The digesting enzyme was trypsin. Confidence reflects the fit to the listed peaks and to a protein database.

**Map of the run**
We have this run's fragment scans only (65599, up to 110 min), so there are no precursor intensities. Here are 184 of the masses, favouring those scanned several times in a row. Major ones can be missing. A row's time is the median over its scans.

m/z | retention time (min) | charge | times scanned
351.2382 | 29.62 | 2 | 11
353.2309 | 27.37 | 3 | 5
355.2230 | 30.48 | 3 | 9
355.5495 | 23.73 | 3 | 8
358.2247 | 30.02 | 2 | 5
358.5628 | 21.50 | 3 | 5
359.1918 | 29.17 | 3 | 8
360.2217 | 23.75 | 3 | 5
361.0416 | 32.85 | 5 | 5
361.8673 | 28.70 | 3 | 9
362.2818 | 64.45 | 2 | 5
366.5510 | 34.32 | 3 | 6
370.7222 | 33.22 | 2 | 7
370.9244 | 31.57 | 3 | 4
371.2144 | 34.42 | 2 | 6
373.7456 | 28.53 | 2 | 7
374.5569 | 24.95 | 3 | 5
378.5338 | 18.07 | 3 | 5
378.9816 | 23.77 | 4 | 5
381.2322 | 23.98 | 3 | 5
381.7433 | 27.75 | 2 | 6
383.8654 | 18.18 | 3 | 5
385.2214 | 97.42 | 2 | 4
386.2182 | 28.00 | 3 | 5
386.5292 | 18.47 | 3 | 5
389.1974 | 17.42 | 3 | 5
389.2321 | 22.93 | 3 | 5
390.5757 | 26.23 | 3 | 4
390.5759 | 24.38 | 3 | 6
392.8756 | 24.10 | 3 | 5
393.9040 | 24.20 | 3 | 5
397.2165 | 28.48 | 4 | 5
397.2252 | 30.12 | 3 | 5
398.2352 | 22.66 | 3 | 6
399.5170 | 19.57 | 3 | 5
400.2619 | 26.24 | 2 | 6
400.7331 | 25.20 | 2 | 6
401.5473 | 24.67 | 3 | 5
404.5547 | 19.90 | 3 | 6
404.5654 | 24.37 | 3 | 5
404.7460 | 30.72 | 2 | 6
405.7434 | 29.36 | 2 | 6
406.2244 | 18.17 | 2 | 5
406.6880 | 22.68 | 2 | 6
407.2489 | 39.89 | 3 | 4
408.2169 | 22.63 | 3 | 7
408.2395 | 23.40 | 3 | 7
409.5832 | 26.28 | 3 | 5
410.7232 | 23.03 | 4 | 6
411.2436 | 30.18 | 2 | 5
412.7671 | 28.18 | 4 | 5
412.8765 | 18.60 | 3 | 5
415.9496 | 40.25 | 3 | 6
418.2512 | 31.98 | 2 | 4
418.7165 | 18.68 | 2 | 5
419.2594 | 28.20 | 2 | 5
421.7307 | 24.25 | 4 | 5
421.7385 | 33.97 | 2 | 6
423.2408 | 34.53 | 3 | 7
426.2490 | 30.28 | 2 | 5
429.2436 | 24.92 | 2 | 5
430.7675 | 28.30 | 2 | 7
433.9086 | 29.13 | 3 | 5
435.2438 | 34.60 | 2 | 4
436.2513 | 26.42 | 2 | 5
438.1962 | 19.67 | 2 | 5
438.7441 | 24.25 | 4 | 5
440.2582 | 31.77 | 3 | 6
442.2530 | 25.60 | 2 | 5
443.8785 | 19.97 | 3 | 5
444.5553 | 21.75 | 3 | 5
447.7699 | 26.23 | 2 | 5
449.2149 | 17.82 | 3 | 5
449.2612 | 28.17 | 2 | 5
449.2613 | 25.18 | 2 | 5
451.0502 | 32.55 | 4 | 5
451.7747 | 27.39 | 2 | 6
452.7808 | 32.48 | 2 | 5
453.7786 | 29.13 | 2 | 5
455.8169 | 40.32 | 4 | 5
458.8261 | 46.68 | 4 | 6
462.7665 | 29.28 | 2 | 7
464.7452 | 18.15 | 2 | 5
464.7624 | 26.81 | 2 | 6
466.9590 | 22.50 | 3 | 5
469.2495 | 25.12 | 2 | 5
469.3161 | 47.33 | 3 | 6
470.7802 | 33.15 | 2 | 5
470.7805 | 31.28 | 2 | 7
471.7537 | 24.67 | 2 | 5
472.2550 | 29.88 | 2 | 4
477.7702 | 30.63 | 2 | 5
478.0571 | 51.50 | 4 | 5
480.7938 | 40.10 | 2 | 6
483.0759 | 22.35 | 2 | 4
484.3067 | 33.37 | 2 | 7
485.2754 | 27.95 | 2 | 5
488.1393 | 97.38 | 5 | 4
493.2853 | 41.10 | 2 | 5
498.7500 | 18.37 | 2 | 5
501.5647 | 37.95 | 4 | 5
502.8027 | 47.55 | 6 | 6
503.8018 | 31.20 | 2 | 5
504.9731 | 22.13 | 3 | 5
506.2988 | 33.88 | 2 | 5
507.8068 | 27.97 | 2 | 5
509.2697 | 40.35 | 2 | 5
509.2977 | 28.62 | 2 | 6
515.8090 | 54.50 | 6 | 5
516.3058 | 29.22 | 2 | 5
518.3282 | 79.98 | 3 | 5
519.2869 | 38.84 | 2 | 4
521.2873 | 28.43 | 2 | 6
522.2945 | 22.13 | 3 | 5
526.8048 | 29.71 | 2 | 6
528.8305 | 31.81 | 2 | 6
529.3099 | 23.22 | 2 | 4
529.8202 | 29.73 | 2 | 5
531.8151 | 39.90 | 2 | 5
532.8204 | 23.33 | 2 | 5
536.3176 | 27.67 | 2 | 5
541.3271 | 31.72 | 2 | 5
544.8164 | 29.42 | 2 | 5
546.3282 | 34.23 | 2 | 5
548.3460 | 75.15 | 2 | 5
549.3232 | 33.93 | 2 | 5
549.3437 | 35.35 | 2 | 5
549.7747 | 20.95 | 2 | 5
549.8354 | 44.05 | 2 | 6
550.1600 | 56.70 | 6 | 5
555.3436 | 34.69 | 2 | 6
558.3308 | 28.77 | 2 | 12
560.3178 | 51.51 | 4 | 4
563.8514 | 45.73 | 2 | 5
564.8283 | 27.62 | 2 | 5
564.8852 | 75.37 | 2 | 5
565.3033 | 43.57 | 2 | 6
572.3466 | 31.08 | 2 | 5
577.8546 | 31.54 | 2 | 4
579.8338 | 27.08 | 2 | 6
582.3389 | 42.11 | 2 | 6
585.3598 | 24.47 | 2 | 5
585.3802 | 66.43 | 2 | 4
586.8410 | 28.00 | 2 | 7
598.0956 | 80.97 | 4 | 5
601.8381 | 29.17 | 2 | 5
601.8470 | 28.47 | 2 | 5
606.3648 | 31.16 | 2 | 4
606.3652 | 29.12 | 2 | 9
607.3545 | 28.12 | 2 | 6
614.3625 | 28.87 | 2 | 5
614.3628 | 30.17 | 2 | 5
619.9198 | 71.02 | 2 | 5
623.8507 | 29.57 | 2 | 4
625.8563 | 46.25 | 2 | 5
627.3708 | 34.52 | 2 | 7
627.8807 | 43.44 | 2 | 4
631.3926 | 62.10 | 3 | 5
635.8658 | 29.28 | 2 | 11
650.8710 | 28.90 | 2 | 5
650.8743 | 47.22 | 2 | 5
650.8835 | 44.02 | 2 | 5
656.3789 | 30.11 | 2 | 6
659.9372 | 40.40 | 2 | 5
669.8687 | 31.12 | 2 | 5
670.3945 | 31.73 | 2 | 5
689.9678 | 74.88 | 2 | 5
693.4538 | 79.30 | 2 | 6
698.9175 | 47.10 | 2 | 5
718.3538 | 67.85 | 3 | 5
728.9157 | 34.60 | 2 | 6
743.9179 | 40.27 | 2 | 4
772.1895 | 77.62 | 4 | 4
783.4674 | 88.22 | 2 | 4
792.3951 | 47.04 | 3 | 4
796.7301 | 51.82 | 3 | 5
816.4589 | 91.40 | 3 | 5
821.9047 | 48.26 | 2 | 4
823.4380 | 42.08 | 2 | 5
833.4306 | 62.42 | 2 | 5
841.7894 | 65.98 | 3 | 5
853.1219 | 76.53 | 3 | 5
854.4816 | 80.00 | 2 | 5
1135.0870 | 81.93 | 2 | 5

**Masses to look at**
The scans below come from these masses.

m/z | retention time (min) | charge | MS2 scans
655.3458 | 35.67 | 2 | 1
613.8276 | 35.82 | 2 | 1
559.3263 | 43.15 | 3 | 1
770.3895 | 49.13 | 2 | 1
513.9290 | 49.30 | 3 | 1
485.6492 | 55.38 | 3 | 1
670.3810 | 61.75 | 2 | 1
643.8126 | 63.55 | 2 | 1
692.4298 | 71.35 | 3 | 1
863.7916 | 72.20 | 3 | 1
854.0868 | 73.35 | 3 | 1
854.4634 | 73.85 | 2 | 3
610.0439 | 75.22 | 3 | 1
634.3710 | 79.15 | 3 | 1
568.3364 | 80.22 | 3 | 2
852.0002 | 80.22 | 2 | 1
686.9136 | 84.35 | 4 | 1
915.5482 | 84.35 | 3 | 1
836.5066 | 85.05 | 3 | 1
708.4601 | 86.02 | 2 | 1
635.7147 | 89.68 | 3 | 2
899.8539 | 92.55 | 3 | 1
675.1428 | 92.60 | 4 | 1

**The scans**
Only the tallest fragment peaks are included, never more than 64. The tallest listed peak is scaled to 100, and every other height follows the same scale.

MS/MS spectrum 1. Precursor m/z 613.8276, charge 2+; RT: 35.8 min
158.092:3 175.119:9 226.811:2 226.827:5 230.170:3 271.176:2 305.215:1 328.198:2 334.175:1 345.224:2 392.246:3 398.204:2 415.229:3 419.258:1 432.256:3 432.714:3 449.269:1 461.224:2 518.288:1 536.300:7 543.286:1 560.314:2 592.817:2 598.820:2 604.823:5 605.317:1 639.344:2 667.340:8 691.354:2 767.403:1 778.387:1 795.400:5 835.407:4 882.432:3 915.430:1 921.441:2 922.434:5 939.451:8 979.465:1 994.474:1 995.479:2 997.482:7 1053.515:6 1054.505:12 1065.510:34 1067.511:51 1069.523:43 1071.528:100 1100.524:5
Peptide: (+304.21)-SGSMQSGLR [99%]
Fragment matches: 175.119 y1 | 345.224 y3 | 432.256 y4 | 560.314 y5 | 691.354 y6 | 778.387 y7 | 835.407 y8 | 392.246 b1 | 449.269 b2 | 536.300 b3 | 667.340 b4 | 795.400 b5 | 882.432 b6 | 939.451 b7 | 158.092 y1-17 | 271.176 y2-17 | 328.198 y3-17 | 415.229 y4-17 | 543.286 y5-17 | 518.288 b3-18 | 921.441 b7-18 | 639.344 a4 | 767.403 a5 | 604.823 precursor-18(2+) | 605.317 precursor-17(2+) | 305.215 tag ion

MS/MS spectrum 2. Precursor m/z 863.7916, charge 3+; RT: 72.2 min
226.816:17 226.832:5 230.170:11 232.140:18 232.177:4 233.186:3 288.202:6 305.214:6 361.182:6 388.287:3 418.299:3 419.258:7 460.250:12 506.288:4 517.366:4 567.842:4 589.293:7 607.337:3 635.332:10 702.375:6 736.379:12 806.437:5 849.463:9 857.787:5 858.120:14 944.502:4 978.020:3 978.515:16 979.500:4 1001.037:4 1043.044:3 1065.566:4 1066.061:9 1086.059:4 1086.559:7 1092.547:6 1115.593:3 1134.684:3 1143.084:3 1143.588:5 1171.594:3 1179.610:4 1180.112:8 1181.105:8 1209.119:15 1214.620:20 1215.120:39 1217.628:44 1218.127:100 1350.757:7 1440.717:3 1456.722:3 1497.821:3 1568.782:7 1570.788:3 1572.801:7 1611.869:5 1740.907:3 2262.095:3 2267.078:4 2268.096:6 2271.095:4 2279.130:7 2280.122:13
Peptide: (+304.21)-NSETLENFSEK(+304.21)LEVEGR [99%]
Fragment matches: 232.140 y2 | 361.182 y3 | 460.250 y4 | 589.293 y5 | 702.375 y6 | 1134.684 y7 | 567.842 y7(2+) | 1350.757 y9 | 1497.821 y10 | 1611.869 y11 | 806.437 y11(2+) | 1740.907 y12 | 978.020 y14(2+) | 1086.059 y16(2+) | 419.258 b1 | 506.288 b2 | 635.332 b3 | 736.379 b4 | 849.463 b5 | 978.515 b6 | 1092.547 b7 | 944.502 b11(2+) | 1001.037 b12(2+) | 1065.566 b13(2+) | 1179.610 b15(2+) | 607.337 a3 | 857.787 precursor-18(3+) | 858.120 precursor-17(3+) | 305.214 tag ion | 1066.061 b13(2+) M+1 | 1086.559 y16(2+) M+1 | 1180.112 b15(2+) M+1

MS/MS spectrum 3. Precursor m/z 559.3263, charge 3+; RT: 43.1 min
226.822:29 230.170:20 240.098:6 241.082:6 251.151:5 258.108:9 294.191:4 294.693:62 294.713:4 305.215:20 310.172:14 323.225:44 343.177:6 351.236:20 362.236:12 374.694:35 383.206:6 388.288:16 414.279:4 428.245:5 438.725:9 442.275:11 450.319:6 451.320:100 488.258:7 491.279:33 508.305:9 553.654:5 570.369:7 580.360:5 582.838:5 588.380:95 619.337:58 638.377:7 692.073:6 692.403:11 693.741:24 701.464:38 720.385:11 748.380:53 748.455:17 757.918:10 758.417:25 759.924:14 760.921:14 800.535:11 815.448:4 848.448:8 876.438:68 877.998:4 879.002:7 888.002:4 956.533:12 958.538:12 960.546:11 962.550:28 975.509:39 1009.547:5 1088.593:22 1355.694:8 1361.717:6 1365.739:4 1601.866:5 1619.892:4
Peptide: (+304.21)-GEQEQVLHK(+304.21) [99%]
Fragment matches: 451.320 y1 | 588.380 y2 | 294.693 y2(2+) | 701.464 y3 | 351.236 y3(2+) | 800.535 y4 | 362.236 b1 | 491.279 b2 | 619.337 b3 | 748.380 b4 | 876.438 b5 | 975.509 b6 | 1088.593 b7 | 570.369 y2-18 | 720.385 a4 | 848.448 a5 | 553.654 precursor-17(3+) | 240.098 internal-EQ-18 | 251.151 internal-LH | 258.108 internal-EQ | 305.215 tag ion

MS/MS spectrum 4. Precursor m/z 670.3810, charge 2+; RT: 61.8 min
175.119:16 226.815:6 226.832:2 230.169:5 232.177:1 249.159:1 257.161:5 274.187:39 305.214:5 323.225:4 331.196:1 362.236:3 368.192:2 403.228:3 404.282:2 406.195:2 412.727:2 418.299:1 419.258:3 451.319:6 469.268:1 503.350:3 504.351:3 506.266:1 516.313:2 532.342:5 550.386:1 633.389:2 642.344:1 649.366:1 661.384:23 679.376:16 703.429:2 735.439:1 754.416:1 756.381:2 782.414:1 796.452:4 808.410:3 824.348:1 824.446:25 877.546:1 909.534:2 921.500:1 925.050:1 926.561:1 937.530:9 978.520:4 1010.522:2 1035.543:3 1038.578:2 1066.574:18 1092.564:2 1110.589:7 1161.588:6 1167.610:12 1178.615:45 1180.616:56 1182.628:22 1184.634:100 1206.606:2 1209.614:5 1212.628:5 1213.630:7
Peptide: (+304.21)-GGIEYIEVR [99%]
Fragment matches: 175.119 y1 | 274.187 y2 | 403.228 y3 | 516.313 y4 | 679.376 y5 | 808.410 y6 | 921.500 y7 | 978.520 y8 | 362.236 b1 | 419.258 b2 | 532.342 b3 | 661.384 b4 | 824.446 b5 | 937.530 b6 | 1066.574 b7 | 257.161 y2-17 | 504.351 a3 | 633.389 a4 | 796.452 a5 | 909.534 a6 | 1038.578 a7 | 406.195 internal-IEY | 305.214 tag ion

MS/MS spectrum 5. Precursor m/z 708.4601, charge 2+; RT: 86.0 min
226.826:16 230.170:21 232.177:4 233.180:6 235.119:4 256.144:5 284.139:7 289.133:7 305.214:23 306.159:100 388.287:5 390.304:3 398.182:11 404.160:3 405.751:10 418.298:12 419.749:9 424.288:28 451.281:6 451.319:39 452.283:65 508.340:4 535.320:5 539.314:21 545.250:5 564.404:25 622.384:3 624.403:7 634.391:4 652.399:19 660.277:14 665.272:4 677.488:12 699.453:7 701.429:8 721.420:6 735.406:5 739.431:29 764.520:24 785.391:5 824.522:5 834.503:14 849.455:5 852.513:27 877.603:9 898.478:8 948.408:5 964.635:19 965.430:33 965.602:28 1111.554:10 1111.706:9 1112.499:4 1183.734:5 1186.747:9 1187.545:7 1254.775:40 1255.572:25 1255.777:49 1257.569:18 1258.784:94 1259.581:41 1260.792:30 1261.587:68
Peptide: (+304.21)-FSLSLLK(+304.21) [99%]
Fragment matches: 451.319 y1 | 564.404 y2 | 677.488 y3 | 764.520 y4 | 877.603 y5 | 964.635 y6 | 452.283 b1 | 539.314 b2 | 652.399 b3 | 739.431 b4 | 852.513 b5 | 965.602 b6 | 634.391 b3-18 | 721.420 b4-18 | 834.503 b5-18 | 424.288 a1 | 624.403 a3 | 824.522 a5 | 699.453 precursor-18(2+) | 305.214 tag ion

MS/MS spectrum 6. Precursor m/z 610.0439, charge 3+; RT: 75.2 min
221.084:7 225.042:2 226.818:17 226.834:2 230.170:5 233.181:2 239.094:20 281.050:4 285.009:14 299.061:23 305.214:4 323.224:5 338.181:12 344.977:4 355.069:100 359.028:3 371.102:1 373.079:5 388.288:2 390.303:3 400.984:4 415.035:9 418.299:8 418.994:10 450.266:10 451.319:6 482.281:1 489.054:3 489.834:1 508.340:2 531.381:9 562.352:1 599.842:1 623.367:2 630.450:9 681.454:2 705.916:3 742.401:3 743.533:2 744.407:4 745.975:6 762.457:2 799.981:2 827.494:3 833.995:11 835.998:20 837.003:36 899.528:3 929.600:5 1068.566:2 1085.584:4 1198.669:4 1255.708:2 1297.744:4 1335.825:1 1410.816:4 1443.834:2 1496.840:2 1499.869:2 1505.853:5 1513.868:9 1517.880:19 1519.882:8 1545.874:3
Peptide: (+304.21)-LLVLADK(+304.21)EYR [99%]
Fragment matches: 338.181 y2 | 899.528 y4 | 450.266 y4(2+) | 1085.584 y6 | 1198.669 y7 | 599.842 y7(2+) | 1297.744 y8 | 1410.816 y9 | 705.916 y9(2+) | 418.299 b1 | 531.381 b2 | 630.450 b3 | 743.533 b4 | 929.600 b6 | 681.454 b7(2+) | 745.975 b8(2+) | 1068.566 y6-17 | 390.303 a1 | 305.214 tag ion

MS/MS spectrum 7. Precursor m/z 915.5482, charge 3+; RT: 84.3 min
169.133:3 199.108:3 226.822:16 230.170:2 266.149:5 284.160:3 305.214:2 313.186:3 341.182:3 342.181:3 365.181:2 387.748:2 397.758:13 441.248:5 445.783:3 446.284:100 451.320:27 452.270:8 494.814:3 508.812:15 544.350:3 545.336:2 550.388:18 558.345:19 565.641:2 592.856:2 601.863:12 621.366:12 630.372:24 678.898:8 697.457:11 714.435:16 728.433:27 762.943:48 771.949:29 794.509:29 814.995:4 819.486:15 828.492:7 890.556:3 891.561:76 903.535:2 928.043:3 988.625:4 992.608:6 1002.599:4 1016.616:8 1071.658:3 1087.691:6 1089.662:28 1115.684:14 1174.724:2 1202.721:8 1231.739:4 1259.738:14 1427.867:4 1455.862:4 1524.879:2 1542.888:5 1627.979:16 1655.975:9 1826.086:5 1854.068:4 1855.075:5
Peptide: (+304.21)-RGANVTLVSGPVSLPTPPFVK(+304.21) [99%]
Fragment matches: 451.320 y1 | 550.388 y2 | 697.457 y3 | 794.509 y4 | 397.758 y4(2+) | 891.561 y5 | 446.284 y5(2+) | 992.608 y6 | 1089.662 y7 | 545.336 y7(2+) | 903.535 b6 | 452.270 b6(2+) | 1016.616 b7 | 508.812 b7(2+) | 1115.684 b8 | 558.345 b8(2+) | 1202.721 b9 | 601.863 b9(2+) | 1259.738 b10 | 630.372 b10(2+) | 678.898 b11(2+) | 1455.862 b12 | 728.433 b12(2+) | 1542.888 b13 | 771.949 b13(2+) | 1655.975 b14 | 828.492 b14(2+) | 1854.068 b16 | 1071.658 y7-18 | 592.856 b9-18(2+) | 621.366 b10-18(2+) | 1524.879 b13-18 | 762.943 b13-18(2+) | 819.486 b14-18(2+) | 988.625 a7 | 1087.691 a8 | 1174.724 a9 | 1231.739 a10 | 1427.867 a12 | 1627.979 a14 | 1826.086 a16 | 199.108 internal-PT | 266.149 internal-PVS-18 | 284.160 internal-PVS | 341.182 internal-VSGP | 342.181 internal-PPF | 441.248 internal-PPFV | 305.214 tag ion | 1855.075 b16 M+1

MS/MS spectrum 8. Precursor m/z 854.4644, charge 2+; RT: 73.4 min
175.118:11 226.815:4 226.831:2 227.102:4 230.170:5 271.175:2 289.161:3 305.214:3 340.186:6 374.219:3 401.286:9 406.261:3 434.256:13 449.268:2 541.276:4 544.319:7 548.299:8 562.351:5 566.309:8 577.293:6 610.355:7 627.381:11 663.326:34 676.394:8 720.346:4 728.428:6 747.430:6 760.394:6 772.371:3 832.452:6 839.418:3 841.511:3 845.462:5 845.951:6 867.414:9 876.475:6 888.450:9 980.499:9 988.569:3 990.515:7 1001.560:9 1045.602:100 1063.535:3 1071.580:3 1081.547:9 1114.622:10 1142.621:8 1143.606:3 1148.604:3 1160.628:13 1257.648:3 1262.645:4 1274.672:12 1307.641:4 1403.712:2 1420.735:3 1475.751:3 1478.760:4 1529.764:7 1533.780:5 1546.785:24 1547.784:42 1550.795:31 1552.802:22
Peptide: (+304.21)-ENN(+0.98)GFITPEIIR [99%]
Fragment matches: 175.118 y1 | 401.286 y3 | 627.381 y5 | 728.428 y6 | 841.511 y7 | 1045.602 y9 | 1160.628 y10 | 1274.672 y11 | 434.256 b1 | 548.299 b2 | 663.326 b3 | 720.346 b4 | 867.414 b5 | 980.499 b6 | 1081.547 b7 | 1307.641 b9 | 1420.735 b10 | 271.175 y2-17 | 610.355 y5-17 | 1142.621 y10-18 | 1143.606 y10-17 | 1257.648 y11-17 | 1063.535 b7-18 | 406.261 a1 | 839.418 a5 | 845.462 precursor-18(2+) | 845.951 precursor-17(2+) | 227.102 internal-PE | 340.186 internal-PEI | 305.214 tag ion

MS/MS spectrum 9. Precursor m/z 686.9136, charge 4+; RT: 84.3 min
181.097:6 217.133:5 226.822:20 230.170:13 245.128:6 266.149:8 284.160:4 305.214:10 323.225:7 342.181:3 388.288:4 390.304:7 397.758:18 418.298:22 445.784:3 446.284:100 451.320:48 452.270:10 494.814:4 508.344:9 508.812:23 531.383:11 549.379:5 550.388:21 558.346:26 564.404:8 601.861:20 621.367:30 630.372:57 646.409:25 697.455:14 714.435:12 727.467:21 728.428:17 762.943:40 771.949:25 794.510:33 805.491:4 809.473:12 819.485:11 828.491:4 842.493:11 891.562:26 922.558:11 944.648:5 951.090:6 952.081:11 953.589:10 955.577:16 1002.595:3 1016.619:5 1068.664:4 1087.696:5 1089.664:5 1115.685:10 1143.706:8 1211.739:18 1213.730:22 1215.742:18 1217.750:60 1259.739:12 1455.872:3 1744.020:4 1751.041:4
The same neutral mass as scan 7, at another charge and at about the same time. Shared peaks include that scan's y1, y2, y3, y4, y4(2+), y5, y5(2+) and y7.
Peptide: (+304.21)-RGANVTLVSGPVSLPTPPFVK(+304.21) [99%]
Fragment matches: 451.320 y1 | 550.388 y2 | 697.455 y3 | 794.510 y4 | 397.758 y4(2+) | 891.562 y5 | 446.284 y5(2+) | 1089.664 y7 | 452.270 b6(2+) | 1016.619 b7 | 508.812 b7(2+) | 1115.685 b8 | 558.346 b8(2+) | 601.861 b9(2+) | 1259.739 b10 | 630.372 b10(2+) | 1455.872 b12 | 728.428 b12(2+) | 771.949 b13(2+) | 828.491 b14(2+) | 621.367 b10-18(2+) | 762.943 b13-18(2+) | 819.485 b14-18(2+) | 1087.696 a8 | 217.133 internal-PF-28 | 245.128 internal-PF | 266.149 internal-PVS-18 | 284.160 internal-PVS | 342.181 internal-PPF | 305.214 tag ion

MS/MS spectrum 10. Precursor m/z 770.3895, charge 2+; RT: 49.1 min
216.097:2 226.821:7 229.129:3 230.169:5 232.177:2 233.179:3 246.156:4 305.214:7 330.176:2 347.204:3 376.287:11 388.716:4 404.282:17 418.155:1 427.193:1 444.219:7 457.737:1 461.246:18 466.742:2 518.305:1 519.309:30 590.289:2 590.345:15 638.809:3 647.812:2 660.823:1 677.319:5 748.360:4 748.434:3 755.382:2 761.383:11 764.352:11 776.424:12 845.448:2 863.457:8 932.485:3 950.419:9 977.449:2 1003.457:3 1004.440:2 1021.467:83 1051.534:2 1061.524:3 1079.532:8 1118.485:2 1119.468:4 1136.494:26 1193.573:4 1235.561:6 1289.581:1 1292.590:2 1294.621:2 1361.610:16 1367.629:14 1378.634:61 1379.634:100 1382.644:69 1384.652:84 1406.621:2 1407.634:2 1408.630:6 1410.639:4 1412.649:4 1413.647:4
Peptide: (+304.21)-VDAWSSENTAR [99%]
Fragment matches: 246.156 y2 | 347.204 y3 | 461.246 y4 | 590.289 y5 | 677.319 y6 | 764.352 y7 | 1021.467 y9 | 1136.494 y10 | 404.282 b1 | 519.309 b2 | 590.345 b3 | 776.424 b4 | 863.457 b5 | 1079.532 b7 | 1193.573 b8 | 1294.621 b9 | 229.129 y2-17 | 330.176 y3-17 | 444.219 y4-17 | 1003.457 y9-18 | 1004.440 y9-17 | 1118.485 y10-18 | 1119.468 y10-17 | 845.448 b5-18 | 932.485 b6-18 | 1061.524 b7-18 | 376.287 a1 | 748.434 a4 | 1051.534 a7 | 761.383 precursor-18(2+) | 216.097 internal-NT | 418.155 internal-SSEN | 305.214 tag ion

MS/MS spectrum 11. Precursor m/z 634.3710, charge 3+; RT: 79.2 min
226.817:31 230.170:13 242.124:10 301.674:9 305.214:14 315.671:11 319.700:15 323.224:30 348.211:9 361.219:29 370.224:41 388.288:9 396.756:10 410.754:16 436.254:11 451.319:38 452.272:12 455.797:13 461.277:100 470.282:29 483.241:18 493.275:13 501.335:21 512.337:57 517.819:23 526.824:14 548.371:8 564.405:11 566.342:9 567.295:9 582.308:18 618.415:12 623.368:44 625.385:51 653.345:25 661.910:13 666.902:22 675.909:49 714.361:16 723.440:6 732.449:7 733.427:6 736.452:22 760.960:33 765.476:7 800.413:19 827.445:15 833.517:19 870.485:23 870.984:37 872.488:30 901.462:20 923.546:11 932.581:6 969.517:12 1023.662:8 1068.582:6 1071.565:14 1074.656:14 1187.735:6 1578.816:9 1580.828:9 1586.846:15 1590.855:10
Peptide: (+304.21)-MMFLAAVPEK(+304.21)R [90%]
Fragment matches: 736.452 y3 | 833.517 y4 | 932.581 y5 | 1074.656 y7 | 1187.735 y8 | 733.427 y10(2+) | 436.254 b1 | 567.295 b2 | 714.361 b3 | 827.445 b4 | 969.517 b6 | 1068.582 b7 | 305.214 tag ion

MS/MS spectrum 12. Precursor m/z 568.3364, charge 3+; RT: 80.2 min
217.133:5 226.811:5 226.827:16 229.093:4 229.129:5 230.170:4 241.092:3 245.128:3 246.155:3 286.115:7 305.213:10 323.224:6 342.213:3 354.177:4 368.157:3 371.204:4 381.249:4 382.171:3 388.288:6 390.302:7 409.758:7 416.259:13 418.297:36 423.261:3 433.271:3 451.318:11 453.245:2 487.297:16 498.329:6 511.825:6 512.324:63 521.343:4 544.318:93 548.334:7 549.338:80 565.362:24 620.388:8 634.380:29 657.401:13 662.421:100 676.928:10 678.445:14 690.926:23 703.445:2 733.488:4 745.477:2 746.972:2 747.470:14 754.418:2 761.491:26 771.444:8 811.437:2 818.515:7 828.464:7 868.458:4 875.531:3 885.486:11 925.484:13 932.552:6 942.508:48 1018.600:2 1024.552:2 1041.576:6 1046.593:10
Peptide: (+304.21)-IMLVGGGNIGAGLAR [99%]
Fragment matches: 246.155 y2 | 416.259 y4 | 487.297 y5 | 544.318 y6 | 657.401 y7 | 771.444 y8 | 828.464 y9 | 885.486 y10 | 942.508 y11 | 1041.576 y12 | 418.297 b1 | 549.338 b2 | 662.421 b3 | 761.491 b4 | 818.515 b5 | 875.531 b6 | 932.552 b7 | 1046.593 b8 | 229.129 y2-17 | 342.213 y3-17 | 754.418 y8-17 | 811.437 y9-17 | 868.458 y10-17 | 925.484 y11-17 | 1024.552 y12-17 | 390.302 a1 | 521.343 a2 | 733.488 a4 | 1018.600 a8 | 229.093 internal-GGN | 245.128 internal-ML | 286.115 internal-GGGN | 305.213 tag ion

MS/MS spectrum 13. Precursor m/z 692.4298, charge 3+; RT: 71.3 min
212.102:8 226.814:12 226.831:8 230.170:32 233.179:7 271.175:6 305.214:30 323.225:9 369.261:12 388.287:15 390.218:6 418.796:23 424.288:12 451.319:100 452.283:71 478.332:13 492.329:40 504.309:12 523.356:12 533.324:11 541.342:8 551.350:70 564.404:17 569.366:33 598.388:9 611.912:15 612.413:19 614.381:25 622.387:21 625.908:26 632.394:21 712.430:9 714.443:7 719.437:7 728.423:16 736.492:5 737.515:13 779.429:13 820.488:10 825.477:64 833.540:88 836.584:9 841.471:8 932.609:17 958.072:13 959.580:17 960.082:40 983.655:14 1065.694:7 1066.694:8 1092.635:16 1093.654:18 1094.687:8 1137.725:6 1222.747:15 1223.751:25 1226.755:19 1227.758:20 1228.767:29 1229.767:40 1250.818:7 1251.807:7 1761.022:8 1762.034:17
Peptide: (+304.21)-K(+304.21)VFPGLPNYK(+304.21) [99%]
Fragment matches: 451.319 y1 | 614.381 y2 | 728.423 y3 | 825.477 y4 | 1092.635 y7 | 737.515 b1 | 369.261 b1(2+) | 836.584 b2 | 418.796 b2(2+) | 983.655 b3 | 492.329 b3(2+) | 1137.725 b5 | 569.366 b5(2+) | 1250.818 b6 | 625.908 b6(2+) | 305.214 tag ion
Likely also present: (+304.21)-FVPATLK(+304.21), 2+, precursor 692.45. Ions: 551.350 b2 | 564.404 y2 | 719.437 b4 | 736.492 y4 | 820.488 b5 | 833.540 y5 | 932.609 y6

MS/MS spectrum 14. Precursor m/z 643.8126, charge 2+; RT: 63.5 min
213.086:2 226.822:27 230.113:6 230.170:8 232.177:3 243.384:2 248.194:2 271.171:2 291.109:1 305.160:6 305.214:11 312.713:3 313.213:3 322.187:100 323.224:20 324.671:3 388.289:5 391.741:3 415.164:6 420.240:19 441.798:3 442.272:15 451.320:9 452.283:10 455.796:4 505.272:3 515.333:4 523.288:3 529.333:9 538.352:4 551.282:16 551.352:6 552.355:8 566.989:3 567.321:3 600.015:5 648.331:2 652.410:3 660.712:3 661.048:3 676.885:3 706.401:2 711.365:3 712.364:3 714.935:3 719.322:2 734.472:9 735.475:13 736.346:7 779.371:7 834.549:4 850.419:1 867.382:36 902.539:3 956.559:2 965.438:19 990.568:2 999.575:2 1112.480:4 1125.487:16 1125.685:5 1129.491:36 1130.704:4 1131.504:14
Peptide: (+304.21)-DMPMADFR [99%]
Fragment matches: 322.187 y2 | 736.346 y6 | 867.382 y7 | 420.240 b1 | 551.282 b2 | 648.331 b3 | 779.371 b4 | 850.419 b5 | 965.438 b6 | 305.160 y2-17 | 719.322 y6-17 | 523.288 a2 | 415.164 internal-PMAD | 305.214 tag ion

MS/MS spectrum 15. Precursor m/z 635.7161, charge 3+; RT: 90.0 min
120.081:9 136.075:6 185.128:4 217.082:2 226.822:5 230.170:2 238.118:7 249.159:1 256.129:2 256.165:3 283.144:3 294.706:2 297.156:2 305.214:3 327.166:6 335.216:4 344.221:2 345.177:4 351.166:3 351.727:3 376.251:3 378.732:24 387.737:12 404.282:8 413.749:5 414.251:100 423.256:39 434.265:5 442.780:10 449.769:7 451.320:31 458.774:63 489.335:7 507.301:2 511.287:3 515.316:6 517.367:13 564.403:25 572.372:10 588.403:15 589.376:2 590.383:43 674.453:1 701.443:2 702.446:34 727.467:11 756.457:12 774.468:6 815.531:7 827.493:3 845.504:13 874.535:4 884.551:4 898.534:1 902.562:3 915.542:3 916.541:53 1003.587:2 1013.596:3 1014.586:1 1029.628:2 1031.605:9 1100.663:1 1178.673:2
Peptide: (+304.21)-VLANLSEFYLK(+304.21) [99%]
Fragment matches: 451.320 y1 | 564.403 y2 | 727.467 y3 | 874.535 y4 | 404.282 b1 | 517.367 b2 | 588.403 b3 | 702.446 b4 | 815.531 b5 | 902.562 b6 | 1031.605 b7 | 1178.673 b8 | 884.551 b6-18 | 1013.596 b7-18 | 1014.586 b7-17 | 674.453 a4 | 120.081 immonium F | 136.075 immonium Y | 305.214 tag ion

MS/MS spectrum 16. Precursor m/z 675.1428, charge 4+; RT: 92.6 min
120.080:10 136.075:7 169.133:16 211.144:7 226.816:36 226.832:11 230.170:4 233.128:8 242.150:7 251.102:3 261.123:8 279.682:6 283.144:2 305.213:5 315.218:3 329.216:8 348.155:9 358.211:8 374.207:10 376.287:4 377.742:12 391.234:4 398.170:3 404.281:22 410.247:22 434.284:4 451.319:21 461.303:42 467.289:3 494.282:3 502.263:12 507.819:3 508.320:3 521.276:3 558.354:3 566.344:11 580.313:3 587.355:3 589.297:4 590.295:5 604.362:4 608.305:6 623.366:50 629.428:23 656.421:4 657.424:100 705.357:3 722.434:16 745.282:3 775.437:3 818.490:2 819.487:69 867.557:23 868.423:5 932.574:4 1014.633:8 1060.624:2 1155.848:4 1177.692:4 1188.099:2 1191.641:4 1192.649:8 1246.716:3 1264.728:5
Peptide: (+304.21)-VGPVPIFYSPYLQLPVGDK(+304.21) [99%]
Fragment matches: 451.319 y1 | 566.344 y2 | 623.366 y3 | 722.434 y4 | 819.487 y5 | 410.247 y5(2+) | 932.574 y6 | 1060.624 y7 | 587.355 y8(2+) | 404.281 b1 | 461.303 b2 | 558.354 b3 | 657.424 b4 | 867.557 b6 | 1014.633 b7 | 1177.692 b8 | 1264.728 b9 | 1246.716 b9-18 | 376.287 a1 | 629.428 a4 | 211.144 internal-PI | 233.128 internal-PY-28 | 242.150 internal-LQ | 251.102 internal-YS | 261.123 internal-PY | 348.155 internal-YSP | 358.211 internal-PIF | 374.207 internal-PYL | 398.170 internal-FYS | 502.263 internal-PYLQ | 521.276 internal-PIFY | 608.305 internal-PIFYS | 705.357 internal-PIFYSP | 120.080 immonium F | 136.075 immonium Y | 305.213 tag ion

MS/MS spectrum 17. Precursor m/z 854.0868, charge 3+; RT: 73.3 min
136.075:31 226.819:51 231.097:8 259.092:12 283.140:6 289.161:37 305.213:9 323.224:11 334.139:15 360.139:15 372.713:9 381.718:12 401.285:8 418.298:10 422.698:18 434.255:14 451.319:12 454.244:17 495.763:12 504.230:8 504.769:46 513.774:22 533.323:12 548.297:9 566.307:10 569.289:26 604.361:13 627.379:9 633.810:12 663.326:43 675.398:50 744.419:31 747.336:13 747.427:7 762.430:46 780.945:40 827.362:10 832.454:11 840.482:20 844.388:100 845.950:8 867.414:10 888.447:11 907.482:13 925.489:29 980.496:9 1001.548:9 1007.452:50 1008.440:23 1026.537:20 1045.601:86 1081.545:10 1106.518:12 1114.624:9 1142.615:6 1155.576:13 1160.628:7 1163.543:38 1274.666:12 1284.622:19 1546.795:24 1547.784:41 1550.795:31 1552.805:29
Peptide: (+304.21)-LDAASYTEELGVYPGQSADNR [99%]
Fragment matches: 289.161 y2 | 747.336 y7 | 844.388 y8 | 422.698 y8(2+) | 1007.452 y9 | 504.230 y9(2+) | 1106.518 y10 | 1163.543 y11 | 418.298 b1 | 533.323 b2 | 604.361 b3 | 675.398 b4 | 762.430 b5 | 925.489 b6 | 1026.537 b7 | 1155.576 b8 | 1284.622 b9 | 827.362 y8-17 | 744.419 b5-18 | 907.482 b6-18 | 231.097 internal-TE | 259.092 internal-EE | 283.140 internal-PGQ | 360.139 internal-TEE | 136.075 immonium Y | 305.213 tag ion

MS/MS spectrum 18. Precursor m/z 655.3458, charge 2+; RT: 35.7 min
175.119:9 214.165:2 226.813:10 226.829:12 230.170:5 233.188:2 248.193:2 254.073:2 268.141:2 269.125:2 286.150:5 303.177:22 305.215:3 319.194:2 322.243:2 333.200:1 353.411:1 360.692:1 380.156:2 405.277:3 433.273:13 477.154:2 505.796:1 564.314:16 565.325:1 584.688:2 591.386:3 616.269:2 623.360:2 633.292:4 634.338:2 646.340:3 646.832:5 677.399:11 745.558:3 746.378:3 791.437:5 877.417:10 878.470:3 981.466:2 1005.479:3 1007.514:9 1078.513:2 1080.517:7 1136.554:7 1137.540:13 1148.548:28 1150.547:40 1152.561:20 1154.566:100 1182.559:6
Peptide: (+304.21)-QMINSEQR [99%]
Fragment matches: 175.119 y1 | 303.177 y2 | 633.292 y5 | 746.378 y6 | 877.417 y7 | 433.273 b1 | 564.314 b2 | 677.399 b3 | 791.437 b4 | 878.470 b5 | 1007.514 b6 | 286.150 y2-17 | 616.269 y5-17 | 405.277 a1 | 646.340 precursor-18(2+) | 646.832 precursor-17(2+) | 305.215 tag ion

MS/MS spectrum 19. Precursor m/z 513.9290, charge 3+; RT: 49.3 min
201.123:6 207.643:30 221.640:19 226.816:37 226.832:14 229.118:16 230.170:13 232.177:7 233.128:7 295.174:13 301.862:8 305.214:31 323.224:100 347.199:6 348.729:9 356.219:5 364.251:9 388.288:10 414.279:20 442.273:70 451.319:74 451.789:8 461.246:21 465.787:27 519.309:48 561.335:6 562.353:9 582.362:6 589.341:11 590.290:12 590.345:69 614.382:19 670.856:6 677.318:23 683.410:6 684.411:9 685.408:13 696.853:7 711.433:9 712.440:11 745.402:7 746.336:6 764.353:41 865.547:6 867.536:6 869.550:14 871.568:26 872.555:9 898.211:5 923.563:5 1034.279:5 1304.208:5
Same neutral mass as scan 10, in a different charge state and at about the same time. The peaks in common include scan 10's b2, b3, y3, y4, y5, y6 and y7.
Peptide: (+304.21)-VDAWSSENTAR [99%]
Fragment matches: 347.199 y3 | 461.246 y4 | 590.290 y5 | 677.318 y6 | 764.353 y7 | 519.309 b2 | 590.345 b3 | 746.336 y7-18 | 562.353 a3 | 305.214 tag ion

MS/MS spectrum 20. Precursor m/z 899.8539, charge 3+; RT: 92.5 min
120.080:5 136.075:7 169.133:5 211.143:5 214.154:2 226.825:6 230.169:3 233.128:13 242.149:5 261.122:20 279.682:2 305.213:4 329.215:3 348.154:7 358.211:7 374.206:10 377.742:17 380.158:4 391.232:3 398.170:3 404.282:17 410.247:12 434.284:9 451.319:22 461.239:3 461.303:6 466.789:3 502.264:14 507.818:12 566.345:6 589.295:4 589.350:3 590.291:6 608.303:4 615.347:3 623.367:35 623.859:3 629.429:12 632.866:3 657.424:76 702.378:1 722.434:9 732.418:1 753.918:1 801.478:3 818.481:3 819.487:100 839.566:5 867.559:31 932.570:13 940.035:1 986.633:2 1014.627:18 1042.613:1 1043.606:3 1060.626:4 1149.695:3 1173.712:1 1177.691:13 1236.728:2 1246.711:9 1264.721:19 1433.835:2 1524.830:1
Same neutral mass as scan 16, at another charge and at about the same time. Shared peaks include scan 16's y1, y2, y3, y4, y5, y5(2+), y6 and y7.
Peptide: (+304.21)-VGPVPIFYSPYLQLPVGDK(+304.21) [99%]
Fragment matches: 451.319 y1 | 566.345 y2 | 623.367 y3 | 722.434 y4 | 819.487 y5 | 410.247 y5(2+) | 932.570 y6 | 466.789 y6(2+) | 1060.626 y7 | 1173.712 y8 | 1433.835 y10 | 404.282 b1 | 461.303 b2 | 657.424 b4 | 867.559 b6 | 1014.627 b7 | 1177.691 b8 | 1264.721 b9 | 1524.830 b11 | 801.478 y5-18 | 1042.613 y7-18 | 1043.606 y7-17 | 1246.711 b9-18 | 629.429 a4 | 839.566 a6 | 986.633 a7 | 1149.695 a8 | 1236.728 a9 | 211.143 internal-PI | 214.154 internal-LQ-28 | 233.128 internal-PY-28 | 242.149 internal-LQ | 261.122 internal-PY | 348.154 internal-YSP | 358.211 internal-PIF | 374.206 internal-PYL | 380.158 internal-FYS-18 | 398.170 internal-FYS | 461.239 internal-SPYL | 502.264 internal-PYLQ | 608.303 internal-PIFYS | 615.347 internal-PYLQL | 120.080 immonium F | 136.075 immonium Y | 305.213 tag ion

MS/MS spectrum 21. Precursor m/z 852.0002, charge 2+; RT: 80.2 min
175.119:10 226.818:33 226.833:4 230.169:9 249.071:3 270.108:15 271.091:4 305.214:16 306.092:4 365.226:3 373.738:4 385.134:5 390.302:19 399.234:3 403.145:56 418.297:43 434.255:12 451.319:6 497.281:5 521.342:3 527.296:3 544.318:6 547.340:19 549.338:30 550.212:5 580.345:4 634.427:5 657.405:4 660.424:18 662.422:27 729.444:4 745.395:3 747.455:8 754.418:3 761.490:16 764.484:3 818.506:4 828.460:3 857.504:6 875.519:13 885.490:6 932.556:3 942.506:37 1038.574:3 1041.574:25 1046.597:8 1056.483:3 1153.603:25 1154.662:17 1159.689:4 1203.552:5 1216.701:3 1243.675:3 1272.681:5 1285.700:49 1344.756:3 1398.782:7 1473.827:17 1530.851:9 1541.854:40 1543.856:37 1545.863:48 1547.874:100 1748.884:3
Same neutral mass as scan 12, at another charge and at about the same time. Recurring here: scan 12's b7, b8, y6, y7, y9, y10, y11 and y12.
Peptide: (+304.21)-IMLVGGGNIGAGLAR [99%]
Fragment matches: 175.119 y1 | 544.318 y6 | 657.405 y7 | 828.460 y9 | 885.490 y10 | 942.506 y11 | 1041.574 y12 | 1154.662 y13 | 1285.700 y14 | 418.297 b1 | 549.338 b2 | 662.422 b3 | 761.490 b4 | 818.506 b5 | 932.556 b7 | 1046.597 b8 | 1159.689 b9 | 1216.701 b10 | 1344.756 b12 | 399.234 y4-17 | 527.296 y6-17 | 754.418 y8-17 | 390.302 a1 | 521.342 a2 | 634.427 a3 | 305.214 tag ion

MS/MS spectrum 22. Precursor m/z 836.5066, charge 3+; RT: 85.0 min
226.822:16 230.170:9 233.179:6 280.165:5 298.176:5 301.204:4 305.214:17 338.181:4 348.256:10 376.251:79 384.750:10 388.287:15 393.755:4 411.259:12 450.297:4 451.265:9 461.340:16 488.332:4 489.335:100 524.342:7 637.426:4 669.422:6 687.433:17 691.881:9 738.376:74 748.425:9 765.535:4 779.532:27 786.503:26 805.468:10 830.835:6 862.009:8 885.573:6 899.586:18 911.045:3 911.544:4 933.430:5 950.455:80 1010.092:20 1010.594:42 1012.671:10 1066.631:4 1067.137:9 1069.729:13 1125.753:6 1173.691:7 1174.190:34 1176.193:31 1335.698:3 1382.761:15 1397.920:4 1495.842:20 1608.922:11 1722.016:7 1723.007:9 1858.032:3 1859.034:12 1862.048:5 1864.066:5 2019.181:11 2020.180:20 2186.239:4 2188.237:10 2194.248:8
Peptide: (+304.21)-AIPTVLILK(+304.21)PDGTELYR [99%]
Fragment matches: 338.181 y2 | 451.265 y3 | 738.376 y6 | 950.455 y8 | 1382.761 y9 | 691.881 y9(2+) | 1495.842 y10 | 748.425 y10(2+) | 1608.922 y11 | 1722.016 y12 | 911.045 y13(2+) | 2019.181 y15 | 1010.092 y15(2+) | 1066.631 y16(2+) | 376.251 b1 | 489.335 b2 | 687.433 b4 | 786.503 b5 | 899.586 b6 | 1012.671 b7 | 1125.753 b8 | 779.532 b9(2+) | 885.573 b11(2+) | 933.430 y8-17 | 669.422 b4-18 | 348.256 a1 | 461.340 a2 | 830.835 precursor-17(3+) | 280.165 internal-PTV-18 | 298.176 internal-PTV | 411.259 internal-IPTV | 524.342 internal-PTVLI | 637.426 internal-PTVLIL | 305.214 tag ion | 911.544 y13(2+) M+1 | 1010.594 y15(2+) M+1 | 1067.137 y16(2+) M+1 | 1723.007 y12 M+1 | 2020.180 y15 M+1

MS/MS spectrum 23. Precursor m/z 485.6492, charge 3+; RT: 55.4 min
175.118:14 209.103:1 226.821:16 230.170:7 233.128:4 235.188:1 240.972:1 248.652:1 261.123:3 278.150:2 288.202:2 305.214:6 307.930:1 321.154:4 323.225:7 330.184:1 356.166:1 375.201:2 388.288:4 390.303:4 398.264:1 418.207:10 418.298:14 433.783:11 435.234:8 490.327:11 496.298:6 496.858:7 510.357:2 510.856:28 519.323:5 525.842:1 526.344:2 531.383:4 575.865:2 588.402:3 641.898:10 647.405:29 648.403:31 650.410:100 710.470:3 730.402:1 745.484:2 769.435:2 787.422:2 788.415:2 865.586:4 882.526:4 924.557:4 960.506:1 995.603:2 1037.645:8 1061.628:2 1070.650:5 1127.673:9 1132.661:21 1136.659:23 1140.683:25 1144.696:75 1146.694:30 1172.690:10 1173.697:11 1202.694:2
Peptide: (+304.21)-ILGK(+304.21)PYR [90%]
Fragment matches: 175.118 y1 | 435.234 y3 | 924.557 y5 | 1037.645 y6 | 519.323 y6(2+) | 418.298 b1 | 531.383 b2 | 588.402 b3 | 510.856 b4(2+) | 321.154 y2-17 | 418.207 y3-17 | 390.303 a1 | 305.214 tag ion

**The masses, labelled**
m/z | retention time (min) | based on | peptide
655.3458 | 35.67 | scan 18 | (+304.21)-QMINSEQR
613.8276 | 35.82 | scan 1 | (+304.21)-SGSMQSGLR
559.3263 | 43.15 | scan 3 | (+304.21)-GEQEQVLHK(+304.21)
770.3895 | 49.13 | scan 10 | (+304.21)-VDAWSSENTAR
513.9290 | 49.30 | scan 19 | (+304.21)-VDAWSSENTAR
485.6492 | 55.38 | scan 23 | (+304.21)-ILGK(+304.21)PYR
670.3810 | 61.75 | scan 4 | (+304.21)-GGIEYIEVR
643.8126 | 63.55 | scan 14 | (+304.21)-DMPMADFR
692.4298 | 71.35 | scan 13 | (+304.21)-K(+304.21)VFPGLPNYK(+304.21)
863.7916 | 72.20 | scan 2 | (+304.21)-NSETLENFSEK(+304.21)LEVEGR
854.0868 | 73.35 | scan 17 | (+304.21)-LDAASYTEELGVYPGQSADNR
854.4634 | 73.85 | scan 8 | (+304.21)-ENN(+0.98)GFITPEIIR
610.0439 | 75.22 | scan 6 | (+304.21)-LLVLADK(+304.21)EYR
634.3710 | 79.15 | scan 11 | (+304.21)-MMFLAAVPEK(+304.21)R
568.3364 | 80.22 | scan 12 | (+304.21)-IMLVGGGNIGAGLAR
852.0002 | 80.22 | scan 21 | (+304.21)-IMLVGGGNIGAGLAR
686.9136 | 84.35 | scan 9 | (+304.21)-RGANVTLVSGPVSLPTPPFVK(+304.21)
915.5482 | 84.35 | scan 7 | (+304.21)-RGANVTLVSGPVSLPTPPFVK(+304.21)
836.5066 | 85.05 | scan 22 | (+304.21)-AIPTVLILK(+304.21)PDGTELYR
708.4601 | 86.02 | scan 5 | (+304.21)-FSLSLLK(+304.21)
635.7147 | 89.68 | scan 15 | (+304.21)-VLANLSEFYLK(+304.21)
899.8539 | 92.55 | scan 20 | (+304.21)-VGPVPIFYSPYLQLPVGDK(+304.21)
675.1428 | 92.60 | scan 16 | (+304.21)-VGPVPIFYSPYLQLPVGDK(+304.21)